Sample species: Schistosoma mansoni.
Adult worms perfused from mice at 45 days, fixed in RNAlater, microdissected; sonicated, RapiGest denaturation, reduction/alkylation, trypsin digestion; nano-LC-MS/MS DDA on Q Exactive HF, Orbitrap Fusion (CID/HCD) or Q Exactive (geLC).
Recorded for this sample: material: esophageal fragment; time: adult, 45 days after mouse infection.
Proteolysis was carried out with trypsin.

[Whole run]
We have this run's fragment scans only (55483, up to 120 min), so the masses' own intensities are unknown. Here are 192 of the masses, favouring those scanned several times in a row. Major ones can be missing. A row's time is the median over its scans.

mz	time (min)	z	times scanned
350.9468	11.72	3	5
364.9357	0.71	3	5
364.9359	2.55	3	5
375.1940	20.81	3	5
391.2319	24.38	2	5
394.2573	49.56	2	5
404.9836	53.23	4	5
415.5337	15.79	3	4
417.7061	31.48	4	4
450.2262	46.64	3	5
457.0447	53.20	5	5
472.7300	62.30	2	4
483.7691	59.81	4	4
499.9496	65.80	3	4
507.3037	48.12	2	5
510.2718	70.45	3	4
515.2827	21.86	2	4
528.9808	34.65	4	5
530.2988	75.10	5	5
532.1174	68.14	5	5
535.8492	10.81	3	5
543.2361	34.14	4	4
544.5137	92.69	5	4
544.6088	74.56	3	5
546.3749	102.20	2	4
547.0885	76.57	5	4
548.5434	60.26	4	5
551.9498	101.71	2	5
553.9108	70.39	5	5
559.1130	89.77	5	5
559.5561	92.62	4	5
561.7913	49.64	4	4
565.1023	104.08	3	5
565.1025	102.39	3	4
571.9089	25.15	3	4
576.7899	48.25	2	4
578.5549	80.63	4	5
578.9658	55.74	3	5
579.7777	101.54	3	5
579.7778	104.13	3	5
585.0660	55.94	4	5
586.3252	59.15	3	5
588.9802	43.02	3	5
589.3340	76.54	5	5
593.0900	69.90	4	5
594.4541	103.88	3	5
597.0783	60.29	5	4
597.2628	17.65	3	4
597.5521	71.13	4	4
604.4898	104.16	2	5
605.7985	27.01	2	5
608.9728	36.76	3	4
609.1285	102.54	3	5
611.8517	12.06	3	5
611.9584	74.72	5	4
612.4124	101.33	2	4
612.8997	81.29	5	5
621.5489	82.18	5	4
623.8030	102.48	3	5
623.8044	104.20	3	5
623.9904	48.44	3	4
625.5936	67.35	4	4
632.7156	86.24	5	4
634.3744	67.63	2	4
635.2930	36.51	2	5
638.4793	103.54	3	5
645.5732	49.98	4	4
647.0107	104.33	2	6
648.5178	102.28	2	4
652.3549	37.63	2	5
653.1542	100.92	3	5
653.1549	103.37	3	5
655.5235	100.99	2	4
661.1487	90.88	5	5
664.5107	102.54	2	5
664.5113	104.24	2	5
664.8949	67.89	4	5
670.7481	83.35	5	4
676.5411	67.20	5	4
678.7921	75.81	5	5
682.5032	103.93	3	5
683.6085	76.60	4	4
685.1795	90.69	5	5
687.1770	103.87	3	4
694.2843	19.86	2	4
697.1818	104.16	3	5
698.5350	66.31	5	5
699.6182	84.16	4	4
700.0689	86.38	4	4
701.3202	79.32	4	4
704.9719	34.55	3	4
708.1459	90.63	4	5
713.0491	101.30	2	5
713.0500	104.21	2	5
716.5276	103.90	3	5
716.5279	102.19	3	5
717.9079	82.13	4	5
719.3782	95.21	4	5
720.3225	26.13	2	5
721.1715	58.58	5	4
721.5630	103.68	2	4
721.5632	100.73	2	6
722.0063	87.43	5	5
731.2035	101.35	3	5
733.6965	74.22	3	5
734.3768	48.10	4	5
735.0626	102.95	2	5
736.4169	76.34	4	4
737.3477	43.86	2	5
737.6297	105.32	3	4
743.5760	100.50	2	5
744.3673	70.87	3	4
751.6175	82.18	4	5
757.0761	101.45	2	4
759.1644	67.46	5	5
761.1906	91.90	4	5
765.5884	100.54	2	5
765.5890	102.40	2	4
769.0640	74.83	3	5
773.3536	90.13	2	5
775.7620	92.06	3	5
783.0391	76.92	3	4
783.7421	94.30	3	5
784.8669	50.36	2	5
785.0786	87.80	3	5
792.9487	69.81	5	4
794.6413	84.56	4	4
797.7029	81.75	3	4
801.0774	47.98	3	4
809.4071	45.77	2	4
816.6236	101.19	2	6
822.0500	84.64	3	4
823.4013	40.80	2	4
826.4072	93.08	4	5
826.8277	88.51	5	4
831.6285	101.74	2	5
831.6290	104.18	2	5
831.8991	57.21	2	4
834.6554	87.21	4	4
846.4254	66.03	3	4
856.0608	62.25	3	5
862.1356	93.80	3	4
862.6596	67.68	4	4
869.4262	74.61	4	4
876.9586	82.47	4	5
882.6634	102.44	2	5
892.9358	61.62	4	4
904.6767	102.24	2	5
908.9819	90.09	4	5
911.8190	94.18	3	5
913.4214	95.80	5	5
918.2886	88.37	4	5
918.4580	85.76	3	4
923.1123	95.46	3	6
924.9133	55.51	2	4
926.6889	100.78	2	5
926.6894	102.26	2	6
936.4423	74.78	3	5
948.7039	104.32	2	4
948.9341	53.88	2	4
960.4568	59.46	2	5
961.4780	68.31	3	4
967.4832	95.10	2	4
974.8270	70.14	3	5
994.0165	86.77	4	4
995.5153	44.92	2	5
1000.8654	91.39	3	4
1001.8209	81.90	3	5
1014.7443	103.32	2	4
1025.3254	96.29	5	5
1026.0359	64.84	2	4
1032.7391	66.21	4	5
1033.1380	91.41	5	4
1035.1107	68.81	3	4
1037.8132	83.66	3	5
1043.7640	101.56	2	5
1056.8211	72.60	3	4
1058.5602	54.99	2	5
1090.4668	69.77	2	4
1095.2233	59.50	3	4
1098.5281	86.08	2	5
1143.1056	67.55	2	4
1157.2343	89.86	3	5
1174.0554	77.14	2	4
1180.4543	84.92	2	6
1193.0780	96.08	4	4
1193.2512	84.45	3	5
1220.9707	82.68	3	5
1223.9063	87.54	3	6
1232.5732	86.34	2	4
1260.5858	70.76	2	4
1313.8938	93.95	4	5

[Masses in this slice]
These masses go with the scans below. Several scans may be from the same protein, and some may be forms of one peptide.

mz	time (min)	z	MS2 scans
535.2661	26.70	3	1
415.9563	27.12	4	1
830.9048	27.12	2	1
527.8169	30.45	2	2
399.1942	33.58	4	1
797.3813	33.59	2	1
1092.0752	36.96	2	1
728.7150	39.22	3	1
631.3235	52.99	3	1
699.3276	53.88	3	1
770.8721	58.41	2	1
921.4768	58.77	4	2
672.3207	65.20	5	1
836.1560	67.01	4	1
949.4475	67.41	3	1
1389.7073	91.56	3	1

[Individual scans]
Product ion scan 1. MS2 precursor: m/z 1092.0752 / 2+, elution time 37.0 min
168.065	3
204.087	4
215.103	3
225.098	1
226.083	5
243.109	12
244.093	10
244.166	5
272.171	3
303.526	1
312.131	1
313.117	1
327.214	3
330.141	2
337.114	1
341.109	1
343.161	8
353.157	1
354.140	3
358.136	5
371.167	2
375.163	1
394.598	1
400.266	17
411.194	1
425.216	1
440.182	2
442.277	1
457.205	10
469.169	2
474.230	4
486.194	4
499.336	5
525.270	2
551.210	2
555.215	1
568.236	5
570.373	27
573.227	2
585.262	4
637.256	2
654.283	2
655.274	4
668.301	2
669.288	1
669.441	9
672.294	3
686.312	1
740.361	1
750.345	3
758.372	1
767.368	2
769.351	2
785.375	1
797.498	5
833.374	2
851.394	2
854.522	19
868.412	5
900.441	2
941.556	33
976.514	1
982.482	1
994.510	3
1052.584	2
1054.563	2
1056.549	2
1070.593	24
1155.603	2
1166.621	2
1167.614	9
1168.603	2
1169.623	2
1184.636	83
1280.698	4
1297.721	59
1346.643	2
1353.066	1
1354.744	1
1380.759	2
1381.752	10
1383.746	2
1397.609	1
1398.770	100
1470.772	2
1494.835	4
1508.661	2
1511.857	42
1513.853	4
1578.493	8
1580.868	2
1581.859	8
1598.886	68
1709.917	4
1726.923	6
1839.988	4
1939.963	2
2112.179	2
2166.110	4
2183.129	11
Matches:
#1 VDQNQSLTLNESGQVAVRPK (confidence 99%)
Ion assignments: b2 at 215.103 | internal QN at 243.109 | internal DQ at 244.093 | y2 at 244.166 | internal NQS-H2O at 312.131 | internal AVR at 327.214 | internal NQS at 330.141 | b3 at 343.161 | internal DQN at 358.136 | internal QNQ at 371.167 | y3 at 400.266 | b4-NH3 at 440.182 | b4 at 457.205 | internal DQNQ at 486.194 | y4 at 499.336 | b5-NH3 at 568.236 | y5 at 570.373 | b5 at 585.262 | b6-H2O at 654.283 | b6-NH3 at 655.274 | y6 at 669.441 | b6 at 672.294 | b7-H2O at 767.368 | b7 at 785.375 | y7 at 797.498 | y8 at 854.522 | b8-H2O at 868.412 | y9 at 941.556 | y18-NH3++ at 976.514 | b9-NH3 at 982.482 | y10-H2O at 1052.584 | y10 at 1070.593 | y11-H2O at 1166.621 | y11-NH3 at 1167.614 | y11 at 1184.636 | y12-NH3 at 1280.698 | y12 at 1297.721 | y13-H2O at 1380.759 | y13-NH3 at 1381.752 | y13 at 1398.770 | y14-NH3 at 1494.835 | y14 at 1511.857 | y15-H2O at 1580.868 | y15-NH3 at 1581.859 | y15 at 1598.886 | y16-NH3 at 1709.917 | parent at 2183.129

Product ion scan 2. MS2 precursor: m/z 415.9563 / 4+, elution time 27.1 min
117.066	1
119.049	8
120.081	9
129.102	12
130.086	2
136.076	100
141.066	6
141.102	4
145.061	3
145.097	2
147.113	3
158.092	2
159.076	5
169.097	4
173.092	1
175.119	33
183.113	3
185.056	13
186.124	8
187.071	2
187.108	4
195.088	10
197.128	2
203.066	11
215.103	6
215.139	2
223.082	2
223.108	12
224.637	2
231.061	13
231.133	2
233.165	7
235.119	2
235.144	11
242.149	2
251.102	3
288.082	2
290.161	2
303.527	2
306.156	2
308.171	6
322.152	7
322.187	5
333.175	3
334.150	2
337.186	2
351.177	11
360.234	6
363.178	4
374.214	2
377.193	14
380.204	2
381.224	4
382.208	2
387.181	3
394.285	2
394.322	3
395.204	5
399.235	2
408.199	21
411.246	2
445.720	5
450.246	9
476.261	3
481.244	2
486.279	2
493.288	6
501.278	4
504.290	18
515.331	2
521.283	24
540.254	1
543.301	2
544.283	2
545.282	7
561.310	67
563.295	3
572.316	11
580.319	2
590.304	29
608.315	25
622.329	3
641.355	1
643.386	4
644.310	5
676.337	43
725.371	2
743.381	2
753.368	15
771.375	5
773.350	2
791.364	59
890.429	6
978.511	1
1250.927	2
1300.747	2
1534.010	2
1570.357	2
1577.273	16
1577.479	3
Matches:
#1 [Carbamidomethyl]-GVHGLSYVDDGSGGKR (confidence 60%)
#2 GVH[Carbamidomethyl]GLSYVDDGSGGKR (confidence 10%)
Too few site-determining ions to place the modification firmly.
Ion assignments (first sequence): internal GS-CO at 117.066 | Y immonium at 136.076 | internal GS at 145.061 | y1-NH3 at 158.092 | y1 at 175.119 | a2 at 186.124 | internal VD-CO at 187.108 | internal HG at 195.088 | internal DD-CO at 203.066 | internal VD at 215.103 | internal SY-CO at 223.108 | internal DD at 231.061 | internal SY at 251.102 | internal DDG at 288.082 | internal HGL at 308.171 | b3 at 351.177 | y3 at 360.234 | a4 at 380.204 | y8-H2O++ at 387.181 | internal HGLS at 395.204 | b4 at 408.199 | y9++ at 445.720 | y5-H2O at 486.279 | a5 at 493.288 | y5 at 504.290 | b5 at 521.283 | y6-H2O at 543.301 | y6-NH3 at 544.283 | y6 at 561.310 | a6 at 580.319 | b6-H2O at 590.304 | b6 at 608.315 | y7 at 676.337 | a7 at 743.381 | b7-H2O at 753.368 | b7 at 771.375 | y8-H2O at 773.350 | y8 at 791.364 | y9 at 890.429

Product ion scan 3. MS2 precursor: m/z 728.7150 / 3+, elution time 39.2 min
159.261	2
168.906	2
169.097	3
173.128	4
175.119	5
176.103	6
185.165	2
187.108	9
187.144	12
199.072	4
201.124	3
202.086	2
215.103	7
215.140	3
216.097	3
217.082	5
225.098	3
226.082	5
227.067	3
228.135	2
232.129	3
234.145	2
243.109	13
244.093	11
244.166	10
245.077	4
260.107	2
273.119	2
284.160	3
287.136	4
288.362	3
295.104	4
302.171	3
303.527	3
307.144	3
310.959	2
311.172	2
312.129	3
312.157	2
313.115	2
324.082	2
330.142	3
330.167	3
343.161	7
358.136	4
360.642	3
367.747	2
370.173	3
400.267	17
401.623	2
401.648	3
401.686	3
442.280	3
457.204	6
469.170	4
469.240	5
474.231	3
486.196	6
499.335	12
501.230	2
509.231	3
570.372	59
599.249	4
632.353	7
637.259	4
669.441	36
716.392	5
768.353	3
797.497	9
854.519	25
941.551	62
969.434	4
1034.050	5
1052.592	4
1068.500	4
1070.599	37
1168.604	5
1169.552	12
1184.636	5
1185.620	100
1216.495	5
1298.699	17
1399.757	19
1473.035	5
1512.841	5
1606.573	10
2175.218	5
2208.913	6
Relative to scan 1, the neutral mass is about 0.99 Da heavier. The peaks in common include that scan's y3, y4, y5, y6, y7, y8, y9 and y10. Moved by the same mass: scan 1's y11 to 1185.620, y12 to 1298.699, y13 to 1399.757, y14 to 1512.841.
Matches:
#1 VDQNQSLTLN[Deamidated]ESGQVAVRPK (confidence 99%)
Ion assignments: internal SL-CO at 173.128 | a2 at 187.108 | internal LT-CO at 187.144 | internal ES-H2O at 199.072 | internal SL at 201.124 | b2 at 215.103 | internal LT at 215.140 | internal QS at 216.097 | internal ES at 217.082 | internal N[Deamidated]E-H2O at 227.067 | internal QV at 228.135 | internal QN at 243.109 | internal DQ at 244.093 | y2 at 244.166 | internal N[Deamidated]E at 245.077 | internal SGQ at 273.119 | internal SLT-H2O at 284.160 | internal SLT at 302.171 | internal NQS-H2O at 312.129 | internal TLN[Deamidated]-H2O at 312.157 | internal NQS at 330.142 | internal TLN[Deamidated] at 330.167 | b3 at 343.161 | internal DQN at 358.136 | y3 at 400.267 | b4 at 457.204 | internal DQNQ at 486.196 | y4 at 499.335 | y5 at 570.372 | y6 at 669.441 | b7-NH3 at 768.353 | y7 at 797.497 | y8 at 854.519 | y9 at 941.551 | y10-H2O at 1052.592 | y10 at 1070.599 | y11-NH3 at 1168.604 | y11 at 1185.620 | y12 at 1298.699 | y13 at 1399.757 | y14 at 1512.841

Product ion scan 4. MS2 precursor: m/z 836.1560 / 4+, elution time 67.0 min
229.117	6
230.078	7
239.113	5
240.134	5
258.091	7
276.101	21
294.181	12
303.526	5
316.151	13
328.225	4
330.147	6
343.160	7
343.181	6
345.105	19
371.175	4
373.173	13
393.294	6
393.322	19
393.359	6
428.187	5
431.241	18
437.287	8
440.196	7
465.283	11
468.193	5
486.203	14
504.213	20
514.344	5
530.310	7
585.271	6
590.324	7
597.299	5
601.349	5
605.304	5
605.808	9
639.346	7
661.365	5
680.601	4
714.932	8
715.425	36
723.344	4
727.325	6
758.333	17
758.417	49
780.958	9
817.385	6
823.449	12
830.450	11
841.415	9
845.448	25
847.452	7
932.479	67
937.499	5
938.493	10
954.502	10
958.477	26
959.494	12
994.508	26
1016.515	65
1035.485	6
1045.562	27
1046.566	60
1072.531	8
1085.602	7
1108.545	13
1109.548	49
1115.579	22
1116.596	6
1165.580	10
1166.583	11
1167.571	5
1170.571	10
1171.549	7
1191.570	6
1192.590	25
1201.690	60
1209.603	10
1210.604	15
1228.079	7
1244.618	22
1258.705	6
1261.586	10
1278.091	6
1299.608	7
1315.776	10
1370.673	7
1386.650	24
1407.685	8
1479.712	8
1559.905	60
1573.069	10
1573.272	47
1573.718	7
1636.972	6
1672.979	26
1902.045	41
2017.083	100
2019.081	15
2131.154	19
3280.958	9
Matches:
#1 MGSLDVPSTGSVNDFLKDAYEVGEDGKVHFK (confidence 90%)
Ion assignments: b3-H2O at 258.091 | b3 at 276.101 | y2 at 294.181 | b4-H2O at 371.175 | y3 at 431.241 | b5-H2O at 486.203 | b5 at 504.213 | y4 at 530.310 | b6-H2O at 585.271 | y6 at 715.425 | y7 at 830.450 | y8 at 959.494 | y9 at 1016.515 | y10 at 1115.579 | y11 at 1244.618 | y12 at 1407.685

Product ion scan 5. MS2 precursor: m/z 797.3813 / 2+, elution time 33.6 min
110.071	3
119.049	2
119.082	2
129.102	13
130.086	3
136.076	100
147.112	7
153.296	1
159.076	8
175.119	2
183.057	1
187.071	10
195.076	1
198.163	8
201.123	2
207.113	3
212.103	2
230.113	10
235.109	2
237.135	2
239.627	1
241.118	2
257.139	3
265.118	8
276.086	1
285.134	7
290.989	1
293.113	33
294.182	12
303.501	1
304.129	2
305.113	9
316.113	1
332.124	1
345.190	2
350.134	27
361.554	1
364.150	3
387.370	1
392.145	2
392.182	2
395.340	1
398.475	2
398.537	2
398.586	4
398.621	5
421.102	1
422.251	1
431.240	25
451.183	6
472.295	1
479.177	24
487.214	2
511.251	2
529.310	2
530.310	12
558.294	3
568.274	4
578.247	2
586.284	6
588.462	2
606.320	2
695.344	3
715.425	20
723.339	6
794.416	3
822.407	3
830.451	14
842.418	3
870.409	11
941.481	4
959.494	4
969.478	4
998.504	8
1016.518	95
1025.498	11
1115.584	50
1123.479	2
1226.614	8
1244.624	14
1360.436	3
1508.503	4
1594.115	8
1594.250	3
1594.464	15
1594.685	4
Relative to scan 4, this peptide measures about 1747.85 Da lighter. Recurring here: scan 4's y3, y4, y6, y7, y8, y9, y10 and y11.
Matches:
#1 DAYEVGEDGKVHFK (confidence 99%)
Ion assignments: H immonium at 110.071 | y1-H2O at 129.102 | y1-NH3 at 130.086 | Y immonium at 136.076 | y1 at 147.112 | a2 at 159.076 | b2 at 187.071 | internal AY-CO at 207.113 | internal AY at 235.109 | internal VH at 237.135 | internal HF-CO at 257.139 | internal YE-CO at 265.118 | internal HF at 285.134 | internal YE at 293.113 | y2 at 294.182 | b3-H2O at 332.124 | b3 at 350.134 | internal AYE at 364.150 | internal YEV at 392.182 | internal GKVH at 422.251 | y3 at 431.240 | a4 at 451.183 | b4 at 479.177 | y4 at 530.310 | y10++ at 558.294 | b5 at 578.247 | y12-H2O++ at 695.344 | y6 at 715.425 | y7 at 830.451 | y8-H2O at 941.481 | y8 at 959.494 | y9-H2O at 998.504 | y9 at 1016.518 | y10 at 1115.584 | y11-H2O at 1226.614 | y11 at 1244.624

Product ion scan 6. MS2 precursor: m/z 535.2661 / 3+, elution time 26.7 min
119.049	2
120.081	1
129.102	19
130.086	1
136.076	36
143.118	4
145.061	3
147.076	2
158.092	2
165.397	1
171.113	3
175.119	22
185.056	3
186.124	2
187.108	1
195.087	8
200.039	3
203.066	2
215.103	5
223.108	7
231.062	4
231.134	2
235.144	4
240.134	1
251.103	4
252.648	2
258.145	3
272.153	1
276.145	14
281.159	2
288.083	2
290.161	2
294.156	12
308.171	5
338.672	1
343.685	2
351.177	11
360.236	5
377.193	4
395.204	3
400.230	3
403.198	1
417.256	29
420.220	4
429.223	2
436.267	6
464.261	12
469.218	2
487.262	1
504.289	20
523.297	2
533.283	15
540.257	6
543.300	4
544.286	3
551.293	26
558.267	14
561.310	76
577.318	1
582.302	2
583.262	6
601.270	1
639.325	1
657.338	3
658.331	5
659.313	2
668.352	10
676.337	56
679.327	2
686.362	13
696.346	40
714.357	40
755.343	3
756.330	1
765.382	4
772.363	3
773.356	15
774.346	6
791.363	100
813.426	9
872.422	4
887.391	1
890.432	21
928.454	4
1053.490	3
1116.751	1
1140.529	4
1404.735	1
Matches:
#1 GVHGLSYVDDGSGGKR (confidence 99%)
Ion assignments: a2 at 129.102 | Y immonium at 136.076 | internal GL-CO at 143.118 | internal GS at 145.061 | y1-NH3 at 158.092 | internal GL at 171.113 | y1 at 175.119 | internal GK at 186.124 | internal VD-CO at 187.108 | internal HG at 195.087 | internal DD-CO at 203.066 | internal VD at 215.103 | internal SY-CO at 223.108 | internal DD at 231.062 | internal GLS-H2O at 240.134 | internal SY at 251.103 | y5++ at 252.648 | internal GLS at 258.145 | y6-H2O++ at 272.153 | y6++ at 281.159 | internal DDG at 288.083 | b3 at 294.156 | internal HGL at 308.171 | y7++ at 338.672 | b4 at 351.177 | y3 at 360.236 | internal HGLS at 395.204 | y4-NH3 at 400.230 | y4 at 417.256 | a5 at 436.267 | b5 at 464.261 | y5-NH3 at 487.262 | y5 at 504.289 | a6 at 523.297 | b6-H2O at 533.283 | y6-H2O at 543.300 | y6-NH3 at 544.286 | b6 at 551.293 | y6 at 561.310 | y7-H2O at 658.331 | y7-NH3 at 659.313 | y7 at 676.337 | a7 at 686.362 | b7-H2O at 696.346 | b7 at 714.357 | y8-H2O at 773.356 | y8 at 791.363 | b8 at 813.426 | y9-H2O at 872.422 | y9 at 890.432 | b9 at 928.454 | y10 at 1053.490 | y11 at 1140.529

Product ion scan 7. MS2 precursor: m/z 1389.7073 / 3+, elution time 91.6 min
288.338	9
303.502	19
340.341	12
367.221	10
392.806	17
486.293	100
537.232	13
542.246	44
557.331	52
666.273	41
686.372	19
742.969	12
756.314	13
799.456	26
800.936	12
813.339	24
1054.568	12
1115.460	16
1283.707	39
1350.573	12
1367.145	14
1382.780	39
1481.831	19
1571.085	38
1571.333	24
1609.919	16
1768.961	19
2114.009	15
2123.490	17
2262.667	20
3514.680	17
Matches:
#1 [Carbamidomethyl]-SSSFAEFSQSYAIPETVDPLSVSAQVVGNTLVLEAPLEK (confidence 40%)
Ion assignments: y4 at 486.293 | b5 at 537.232 | internal PETVD at 542.246 | y5 at 557.331 | b6 at 666.273 | y6 at 686.372 | y7 at 799.456 | b7 at 813.339 | b10 at 1115.460 | y12 at 1283.707 | y13 at 1382.780 | y15 at 1609.919

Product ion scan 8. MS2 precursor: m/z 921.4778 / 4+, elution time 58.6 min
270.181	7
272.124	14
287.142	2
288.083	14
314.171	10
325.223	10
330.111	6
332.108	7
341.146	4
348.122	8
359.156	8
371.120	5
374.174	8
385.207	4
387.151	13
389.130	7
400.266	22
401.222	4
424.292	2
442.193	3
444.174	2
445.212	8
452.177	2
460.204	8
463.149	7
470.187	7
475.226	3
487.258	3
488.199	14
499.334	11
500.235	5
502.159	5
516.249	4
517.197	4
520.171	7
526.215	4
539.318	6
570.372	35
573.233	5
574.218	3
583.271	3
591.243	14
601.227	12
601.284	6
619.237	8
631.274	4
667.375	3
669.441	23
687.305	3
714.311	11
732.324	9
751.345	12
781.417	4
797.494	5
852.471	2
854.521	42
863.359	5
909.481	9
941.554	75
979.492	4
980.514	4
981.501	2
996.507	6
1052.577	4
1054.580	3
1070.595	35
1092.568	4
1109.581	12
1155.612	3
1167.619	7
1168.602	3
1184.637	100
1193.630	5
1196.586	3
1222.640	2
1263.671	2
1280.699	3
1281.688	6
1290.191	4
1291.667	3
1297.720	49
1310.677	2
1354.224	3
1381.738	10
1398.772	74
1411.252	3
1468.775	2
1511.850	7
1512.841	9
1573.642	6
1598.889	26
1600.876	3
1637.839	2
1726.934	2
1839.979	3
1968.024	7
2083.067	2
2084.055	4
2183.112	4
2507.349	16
Against scan 1, this peptide measures about 1499.75 Da heavier. Shared peaks include that scan's y8, y9, y10, y11, y12, y13, y14 and y15.
Matches:
#1 MTDDGVLMLEAPVKVDQNQSLTLNESGQVAVRPK (confidence 99%)
Ion assignments: internal GVL at 270.181 | internal DGV at 272.124 | internal DDG at 288.083 | internal LEA at 314.171 | internal PVK at 325.223 | b3-H2O at 330.111 | internal TDD at 332.108 | b3 at 348.122 | internal MLE at 374.174 | internal DGVL at 385.207 | internal DDGV at 387.151 | internal TDDG at 389.130 | y3 at 400.266 | internal GVLM at 401.222 | internal PVKV at 424.292 | internal MLEA at 445.212 | b4 at 463.149 | internal LMLE at 487.258 | y4 at 499.334 | b5-H2O at 502.159 | b5 at 520.171 | internal PVKVD at 539.318 | y5 at 570.372 | a6 at 591.243 | b6-H2O at 601.227 | b6 at 619.237 | internal PVKVDQ at 667.375 | y6 at 669.441 | b7-H2O at 714.311 | b7 at 732.324 | y7 at 797.494 | y8 at 854.521 | b8 at 863.359 | y9 at 941.554 | y10-H2O at 1052.577 | y10 at 1070.595 | y11-NH3 at 1167.619 | y11 at 1184.637 | y12-NH3 at 1280.699 | y12 at 1297.720 | y25++ at 1354.224 | y13-NH3 at 1381.738 | y13 at 1398.772 | y14 at 1511.850 | y14 M+1 at 1512.841 | y15 at 1598.889 | y16 at 1726.934 | y19 at 2084.055 | y23 at 2507.349

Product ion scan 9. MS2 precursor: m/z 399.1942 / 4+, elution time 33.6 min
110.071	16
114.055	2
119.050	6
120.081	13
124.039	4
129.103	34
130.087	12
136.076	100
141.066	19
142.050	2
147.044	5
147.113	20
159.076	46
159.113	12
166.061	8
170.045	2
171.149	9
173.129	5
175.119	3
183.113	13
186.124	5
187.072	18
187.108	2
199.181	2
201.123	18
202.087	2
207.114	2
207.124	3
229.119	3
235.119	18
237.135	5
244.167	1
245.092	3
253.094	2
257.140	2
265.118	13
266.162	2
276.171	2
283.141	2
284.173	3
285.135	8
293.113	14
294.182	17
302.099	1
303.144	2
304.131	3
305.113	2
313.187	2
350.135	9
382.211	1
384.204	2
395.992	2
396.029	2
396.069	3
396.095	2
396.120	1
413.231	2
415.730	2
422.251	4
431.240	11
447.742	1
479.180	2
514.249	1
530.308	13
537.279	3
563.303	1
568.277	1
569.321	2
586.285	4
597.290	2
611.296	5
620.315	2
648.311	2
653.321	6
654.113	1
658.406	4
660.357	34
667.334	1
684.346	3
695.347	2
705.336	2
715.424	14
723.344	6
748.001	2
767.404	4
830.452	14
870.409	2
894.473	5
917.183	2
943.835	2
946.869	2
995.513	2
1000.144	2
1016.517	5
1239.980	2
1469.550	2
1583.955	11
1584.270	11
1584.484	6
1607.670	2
The same neutral mass as scan 5, in a different charge state and at about the same time. Recurring here: scan 5's b4, y1, y2, y3, y4, y6, y7 and y9.
Matches:
#1 DAYEVGEDGKVHFK (confidence 95%)
Ion assignments: H immonium at 110.071 | F immonium at 120.081 | y1-H2O at 129.103 | y1-NH3 at 130.087 | Y immonium at 136.076 | y1 at 147.113 | a2 at 159.076 | internal GK at 186.124 | b2 at 187.072 | internal EV-CO at 201.123 | internal EV at 229.119 | internal VH at 237.135 | internal HF-CO at 257.140 | internal YE-CO at 265.118 | y2-H2O at 276.171 | internal HF at 285.135 | internal YE at 293.113 | y2 at 294.182 | internal GED at 302.099 | b3 at 350.135 | internal VHF at 384.204 | y3-H2O at 413.231 | y7++ at 415.730 | internal GKVH at 422.251 | y3 at 431.240 | b4 at 479.180 | y4 at 530.308 | y5 at 658.406 | y12-H2O++ at 695.347 | y6 at 715.424 | y7 at 830.452 | y9 at 1016.517

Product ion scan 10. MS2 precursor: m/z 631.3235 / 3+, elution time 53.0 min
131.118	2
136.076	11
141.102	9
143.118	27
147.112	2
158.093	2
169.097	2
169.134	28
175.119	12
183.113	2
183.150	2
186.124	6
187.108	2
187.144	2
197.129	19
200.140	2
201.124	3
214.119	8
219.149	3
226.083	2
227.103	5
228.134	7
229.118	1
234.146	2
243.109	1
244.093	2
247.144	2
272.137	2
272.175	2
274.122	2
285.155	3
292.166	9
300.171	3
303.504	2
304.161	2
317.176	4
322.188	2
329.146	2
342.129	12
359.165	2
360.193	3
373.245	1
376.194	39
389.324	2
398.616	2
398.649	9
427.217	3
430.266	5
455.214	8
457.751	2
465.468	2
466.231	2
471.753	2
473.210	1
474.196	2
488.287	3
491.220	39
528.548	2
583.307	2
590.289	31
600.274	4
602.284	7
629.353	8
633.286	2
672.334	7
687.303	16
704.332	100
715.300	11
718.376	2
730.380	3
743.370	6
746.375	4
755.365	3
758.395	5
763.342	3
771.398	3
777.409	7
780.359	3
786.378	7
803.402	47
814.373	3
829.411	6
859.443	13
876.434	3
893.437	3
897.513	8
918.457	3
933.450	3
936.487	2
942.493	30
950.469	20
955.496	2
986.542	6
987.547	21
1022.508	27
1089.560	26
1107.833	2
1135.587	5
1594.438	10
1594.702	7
Matches:
#1 PVYKPEDLFVNVDSNR (confidence 99%)
Ion assignments: Y immonium at 136.076 | y1-NH3 at 158.093 | a2 at 169.134 | y1 at 175.119 | internal VN-CO at 186.124 | b2 at 197.129 | internal DL-CO at 201.124 | internal VN at 214.119 | internal FV-CO at 219.149 | internal PE at 227.103 | internal DL at 229.118 | internal FV at 247.144 | y2-NH3 at 272.137 | internal YK at 292.166 | internal NVD at 329.146 | internal PED at 342.129 | y3-NH3 at 359.165 | b3 at 360.193 | y3 at 376.194 | internal PEDL at 455.214 | b8++ at 471.753 | y4-H2O at 473.210 | y4-NH3 at 474.196 | b4 at 488.287 | y4 at 491.220 | y5 at 590.289 | internal PEDLF at 602.284 | y6-NH3 at 687.303 | y6 at 704.332 | y7-NH3 at 786.378 | y7 at 803.402 | b7 at 829.411 | y8-NH3 at 933.450 | b8 at 942.493 | y8 at 950.469 | b9 at 1089.560

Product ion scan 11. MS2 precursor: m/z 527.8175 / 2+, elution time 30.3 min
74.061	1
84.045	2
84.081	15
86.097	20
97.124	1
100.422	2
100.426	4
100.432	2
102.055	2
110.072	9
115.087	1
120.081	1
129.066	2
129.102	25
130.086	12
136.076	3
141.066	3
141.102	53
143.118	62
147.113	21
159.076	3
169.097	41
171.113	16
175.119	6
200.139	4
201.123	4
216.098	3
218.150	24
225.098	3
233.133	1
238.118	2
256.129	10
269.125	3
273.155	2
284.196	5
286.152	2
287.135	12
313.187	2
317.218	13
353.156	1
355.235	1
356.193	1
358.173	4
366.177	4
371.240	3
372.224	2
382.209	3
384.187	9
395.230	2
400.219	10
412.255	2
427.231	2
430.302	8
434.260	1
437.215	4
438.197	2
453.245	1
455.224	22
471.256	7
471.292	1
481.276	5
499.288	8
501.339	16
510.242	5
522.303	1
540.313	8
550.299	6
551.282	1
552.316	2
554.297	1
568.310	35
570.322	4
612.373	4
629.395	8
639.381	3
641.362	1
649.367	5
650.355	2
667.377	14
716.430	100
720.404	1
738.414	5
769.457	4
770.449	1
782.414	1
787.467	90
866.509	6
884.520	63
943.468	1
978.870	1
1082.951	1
Matches:
#1 AVPASQALVAK (confidence 99%)
Ion assignments: Q-NH3 immonium at 84.045 | K-NH3 immonium at 84.081 | L/I immonium at 86.097 | y1-H2O at 129.102 | y1-NH3 at 130.086 | internal AS-H2O at 141.066 | internal PA-CO at 141.102 | a2 at 143.118 | y1 at 147.113 | internal AS at 159.076 | internal PA at 169.097 | b2 at 171.113 | y2-H2O at 200.139 | y2-NH3 at 201.123 | internal SQ at 216.098 | y2 at 218.150 | internal PAS-H2O at 238.118 | internal PAS at 256.129 | internal ASQ-H2O at 269.125 | internal ALV at 284.196 | internal ASQ at 287.135 | internal QAL at 313.187 | y3 at 317.218 | internal ALVA at 355.235 | internal ASQA at 358.173 | internal PASQ at 384.187 | internal SQAL at 400.219 | internal QALV at 412.255 | y4 at 430.302 | internal PASQA at 455.224 | y5 at 501.339 | b6 at 554.297 | internal PASQAL at 568.310 | y6-NH3 at 612.373 | y6 at 629.395 | y7 at 716.430 | b8-H2O at 720.404 | b8 at 738.414 | y8-H2O at 769.457 | y8 at 787.467 | y9-H2O at 866.509 | y9 at 884.520

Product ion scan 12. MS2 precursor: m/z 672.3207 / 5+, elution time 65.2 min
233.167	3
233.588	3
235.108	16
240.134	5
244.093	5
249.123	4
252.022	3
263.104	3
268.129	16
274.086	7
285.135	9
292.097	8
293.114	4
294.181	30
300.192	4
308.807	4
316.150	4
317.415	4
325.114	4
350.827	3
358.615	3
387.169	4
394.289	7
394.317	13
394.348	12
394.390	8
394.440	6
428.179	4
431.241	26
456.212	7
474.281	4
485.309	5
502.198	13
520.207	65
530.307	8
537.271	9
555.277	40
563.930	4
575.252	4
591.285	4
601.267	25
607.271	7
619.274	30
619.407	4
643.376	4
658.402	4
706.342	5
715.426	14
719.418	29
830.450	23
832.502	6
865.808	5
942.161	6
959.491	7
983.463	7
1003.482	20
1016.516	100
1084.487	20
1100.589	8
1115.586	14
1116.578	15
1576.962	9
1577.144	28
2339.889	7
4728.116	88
Relative to scan 4, this peptide measures about 15.97 Da heavier. Shared peaks include scan 4's y2, y3, y4, y6, y7, y8, y9 and y10.
Matches:
#1 M[Oxidation]GSLDVPSTGSVNDFLKDAYEVGEDGKVHFK (confidence 90%)
Ion assignments: internal AY at 235.108 | internal DF at 263.104 | b3-H2O at 274.086 | internal HF at 285.135 | b3 at 292.097 | internal YE at 293.114 | y2 at 294.181 | internal SLD at 316.150 | b4-H2O at 387.169 | y3 at 431.241 | b5-CH4SO at 456.212 | b5-H2O at 502.198 | b5 at 520.207 | y4 at 530.307 | b6-CH4SO at 555.277 | b6-H2O at 601.267 | b6 at 619.274 | y5 at 658.402 | y6 at 715.426 | y7 at 830.450 | y8 at 959.491 | y9 at 1016.516 | y10 at 1115.586

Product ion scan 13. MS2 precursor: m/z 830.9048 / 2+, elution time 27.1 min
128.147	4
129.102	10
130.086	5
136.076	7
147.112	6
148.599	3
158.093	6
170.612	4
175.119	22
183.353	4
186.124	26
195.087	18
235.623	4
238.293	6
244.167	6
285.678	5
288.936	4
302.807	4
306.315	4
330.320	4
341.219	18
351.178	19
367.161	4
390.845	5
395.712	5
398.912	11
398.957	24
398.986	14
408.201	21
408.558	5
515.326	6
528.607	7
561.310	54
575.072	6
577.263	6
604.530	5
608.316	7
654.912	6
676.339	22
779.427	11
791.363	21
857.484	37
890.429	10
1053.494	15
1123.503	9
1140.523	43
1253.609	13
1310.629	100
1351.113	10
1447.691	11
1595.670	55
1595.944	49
Compared with scan 6, the neutral mass is about 57.02 Da heavier. Recurring here: scan 6's y1, y6, y7, y8, y9, y10 and y11. Shifted by that mass: that scan's b3 to 351.178, b4 to 408.201, b6 to 608.316.
Matches:
#1 [Carbamidomethyl]-GVHGLSYVDDGSGGKR (confidence 70%)
Ion assignments: Y immonium at 136.076 | y1-NH3 at 158.093 | y1 at 175.119 | a2 at 186.124 | internal HG at 195.087 | b3 at 351.178 | b4 at 408.201 | y6 at 561.310 | b6 at 608.316 | y7 at 676.339 | y8 at 791.363 | y9 at 890.429 | y10 at 1053.494 | y11-NH3 at 1123.503 | y11 at 1140.523 | y12 at 1253.609 | y13 at 1310.629 | y14 at 1447.691

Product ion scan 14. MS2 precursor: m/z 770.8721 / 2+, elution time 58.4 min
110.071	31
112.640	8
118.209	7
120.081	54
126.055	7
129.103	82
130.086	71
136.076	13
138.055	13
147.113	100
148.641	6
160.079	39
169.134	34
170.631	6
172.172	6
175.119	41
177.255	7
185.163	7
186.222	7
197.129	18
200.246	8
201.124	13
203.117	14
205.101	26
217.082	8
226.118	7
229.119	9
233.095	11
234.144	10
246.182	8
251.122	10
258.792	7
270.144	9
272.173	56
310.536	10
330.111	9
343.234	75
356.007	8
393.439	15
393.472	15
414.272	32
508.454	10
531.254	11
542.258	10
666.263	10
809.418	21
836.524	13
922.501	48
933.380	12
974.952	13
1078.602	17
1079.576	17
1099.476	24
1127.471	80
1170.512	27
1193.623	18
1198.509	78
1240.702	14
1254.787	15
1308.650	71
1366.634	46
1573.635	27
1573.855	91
Matches:
#1 MTDDGVLMLEAPVK with a sodium ion in place of a proton (+21.982 Da); the site is not settled (confidence 90%)
Ion assignments: y1-H2O at 129.103 | y1-NH3 at 130.086 | y1 at 147.113 | internal PV-CO at 169.134 | internal PV at 197.129 | a2 at 205.101 | internal TD at 217.082 | b2 at 233.095 | y2 at 246.182 | b3-H2O at 330.111 | y3 at 343.234 | y4 at 414.272 | y7 at 809.418 | y8 at 922.501 | y10 at 1078.602 | a10 at 1099.476 | b10 at 1127.471 | a11 at 1170.512 | y11 at 1193.623 | b11 at 1198.509 | y12 at 1308.650

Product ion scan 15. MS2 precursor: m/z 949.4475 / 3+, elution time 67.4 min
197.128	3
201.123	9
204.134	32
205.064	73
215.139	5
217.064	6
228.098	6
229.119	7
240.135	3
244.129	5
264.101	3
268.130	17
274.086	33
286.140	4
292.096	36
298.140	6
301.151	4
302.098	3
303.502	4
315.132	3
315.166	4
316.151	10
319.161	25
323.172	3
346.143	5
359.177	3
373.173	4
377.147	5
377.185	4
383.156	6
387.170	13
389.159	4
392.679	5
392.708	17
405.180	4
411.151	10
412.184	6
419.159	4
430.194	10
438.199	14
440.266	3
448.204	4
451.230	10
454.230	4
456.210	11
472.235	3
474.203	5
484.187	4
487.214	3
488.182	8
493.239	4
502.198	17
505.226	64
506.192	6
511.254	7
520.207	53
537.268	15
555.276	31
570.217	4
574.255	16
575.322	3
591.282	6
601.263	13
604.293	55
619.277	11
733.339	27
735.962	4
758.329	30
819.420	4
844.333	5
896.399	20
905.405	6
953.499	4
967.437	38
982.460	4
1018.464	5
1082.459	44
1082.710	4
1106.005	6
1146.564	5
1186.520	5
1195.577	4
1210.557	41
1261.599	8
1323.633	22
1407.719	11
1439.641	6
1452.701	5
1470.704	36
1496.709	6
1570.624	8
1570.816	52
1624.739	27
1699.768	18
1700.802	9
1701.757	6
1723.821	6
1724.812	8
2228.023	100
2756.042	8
Compared with scan 12, the neutral mass is about 511.25 Da lighter. Recurring here: scan 12's b3, b5 and b6.
Matches:
#1 M[Oxidation]GSLDVPSTGSVNDFLKDAYEVGEDGK (confidence 90%)
Ion assignments: internal VP at 197.128 | internal SL at 201.123 | y2 at 204.134 | b2 at 205.064 | b3-CH4SO at 228.098 | internal LD at 229.119 | internal KD at 244.129 | a3 at 264.101 | internal PST-H2O at 268.130 | b3-H2O at 274.086 | internal PST at 286.140 | b3 at 292.096 | internal SLD-H2O at 298.140 | y3-H2O at 301.151 | internal GED at 302.098 | internal KDA at 315.166 | internal SLD at 316.151 | y3 at 319.161 | internal GSLD at 373.173 | internal NDF at 377.147 | a4 at 377.185 | b4-H2O at 387.170 | b4 at 405.180 | y4-H2O at 430.194 | y4 at 448.204 | b5-CH4SO at 456.210 | y5-H2O at 487.214 | b5-H2O at 502.198 | y5 at 505.226 | b5 at 520.207 | b6-CH4SO at 555.276 | a6 at 591.282 | b6-H2O at 601.263 | y6 at 604.293 | b6 at 619.277 | y7 at 733.339 | y8 at 896.399 | y9 at 967.437 | y10 at 1082.459 | y21-NH3++ at 1106.005 | y11 at 1210.557 | y12 at 1323.633 | y13-H2O at 1452.701 | y13 at 1470.704 | y15 at 1699.768 | y21 at 2228.023

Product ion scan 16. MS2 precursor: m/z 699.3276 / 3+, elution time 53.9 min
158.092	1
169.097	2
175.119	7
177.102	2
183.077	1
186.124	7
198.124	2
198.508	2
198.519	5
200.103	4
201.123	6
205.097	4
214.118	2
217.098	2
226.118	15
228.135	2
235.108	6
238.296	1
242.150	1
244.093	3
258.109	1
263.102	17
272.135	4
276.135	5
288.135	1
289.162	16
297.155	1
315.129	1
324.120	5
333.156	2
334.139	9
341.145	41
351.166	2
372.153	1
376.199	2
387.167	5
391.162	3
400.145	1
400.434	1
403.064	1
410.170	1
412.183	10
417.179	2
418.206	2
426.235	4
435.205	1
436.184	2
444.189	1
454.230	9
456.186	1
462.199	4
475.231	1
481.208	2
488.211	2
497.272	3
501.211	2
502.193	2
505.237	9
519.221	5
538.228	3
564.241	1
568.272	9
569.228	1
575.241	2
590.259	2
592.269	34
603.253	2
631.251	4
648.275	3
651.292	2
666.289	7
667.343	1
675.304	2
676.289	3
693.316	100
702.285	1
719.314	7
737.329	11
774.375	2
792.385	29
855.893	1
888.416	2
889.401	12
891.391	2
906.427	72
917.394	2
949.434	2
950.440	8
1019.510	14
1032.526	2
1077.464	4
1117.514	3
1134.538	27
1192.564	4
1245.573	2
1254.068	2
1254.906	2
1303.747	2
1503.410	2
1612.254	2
Matches:
#1 FDAQGFAPQDINVTSSENR (confidence 99%)
Ion assignments: y1-NH3 at 158.092 | internal AP at 169.097 | y1 at 175.119 | internal GF-CO at 177.102 | internal NV-CO at 186.124 | internal PQ-CO at 198.124 | internal AQ at 200.103 | internal VT at 201.123 | internal GF at 205.097 | internal NV at 214.118 | internal PQ at 226.118 | internal IN at 228.135 | a2 at 235.108 | internal QD at 244.093 | b2 at 263.102 | y2-NH3 at 272.135 | internal GFA at 276.135 | y2 at 289.162 | internal APQ at 297.155 | internal DAQ at 315.129 | internal QGF at 333.156 | b3 at 334.139 | internal PQD at 341.145 | internal DAQG at 372.153 | internal APQD at 412.183 | y3 at 418.206 | b4-H2O at 444.189 | internal PQDI at 454.230 | b4 at 462.199 | y4-NH3 at 488.211 | b5-H2O at 501.211 | b5-NH3 at 502.193 | y4 at 505.237 | b5 at 519.221 | internal PQDIN at 568.272 | y5-NH3 at 575.241 | y5 at 592.269 | b6-H2O at 648.275 | b6 at 666.289 | internal PQDINV at 667.343 | y6-H2O at 675.304 | y6-NH3 at 676.289 | y6 at 693.316 | b7-H2O at 719.314 | b7 at 737.329 | y7-H2O at 774.375 | y7 at 792.385 | y8-H2O at 888.416 | y8-NH3 at 889.401 | y8 at 906.427 | y9 at 1019.510 | b10 at 1077.464 | y10-NH3 at 1117.514 | y10 at 1134.538 | y11-NH3 at 1245.573

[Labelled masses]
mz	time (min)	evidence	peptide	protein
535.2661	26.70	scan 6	GVHGLSYVDDGSGGKR	Major egg antigen (P12812)
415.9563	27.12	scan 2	[Carbamidomethyl]-GVHGLSYVDDGSGGKR (uncertain)	Major egg antigen (P12812), if the peptide is right
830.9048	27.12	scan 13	[Carbamidomethyl]-GVHGLSYVDDGSGGKR (uncertain)	Major egg antigen (P12812), if the peptide is right
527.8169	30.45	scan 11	AVPASQALVAK	Major egg antigen (P12812)
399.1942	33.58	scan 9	DAYEVGEDGKVHFK	Major egg antigen (P12812)
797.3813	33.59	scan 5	DAYEVGEDGKVHFK	Major egg antigen (P12812)
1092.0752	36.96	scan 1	VDQNQSLTLNESGQVAVRPK	Major egg antigen (P12812)
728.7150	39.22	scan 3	VDQNQSLTLN[Deamidated]ESGQVAVRPK	Major egg antigen (P12812)
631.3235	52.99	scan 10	PVYKPEDLFVNVDSNR	Major egg antigen (P12812)
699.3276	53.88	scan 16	FDAQGFAPQDINVTSSENR	Major egg antigen (P12812)
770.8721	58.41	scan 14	MTDDGVLMLEAPVK and a sodium ion in place of a proton (+21.982 Da), position not fixed by the fragments	Major egg antigen (P12812)
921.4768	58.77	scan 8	MTDDGVLMLEAPVKVDQNQSLTLNESGQVAVRPK	Major egg antigen (P12812)
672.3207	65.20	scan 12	M[Oxidation]GSLDVPSTGSVNDFLKDAYEVGEDGKVHFK	Major egg antigen (P12812)
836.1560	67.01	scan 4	MGSLDVPSTGSVNDFLKDAYEVGEDGKVHFK	Major egg antigen (P12812)
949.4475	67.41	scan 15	M[Oxidation]GSLDVPSTGSVNDFLKDAYEVGEDGK	Major egg antigen (P12812)
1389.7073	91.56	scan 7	[Carbamidomethyl]-SSSFAEFSQSYAIPETVDPLSVSAQVVGNTLVLEAPLEK (only a guess)	Major egg antigen (P12812), if the peptide is right

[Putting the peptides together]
- Scans 1, 3, 4, 5, 6, 8, 9, 10, 11, 12, 14, 15 and 16: 10 peptides of Major egg antigen (P12812). These scans cover residues 112-142, 145-163, 202-235, 242-268 and 277-292 of its 354 residues. Scans 2, 7 and 13 may belong here too.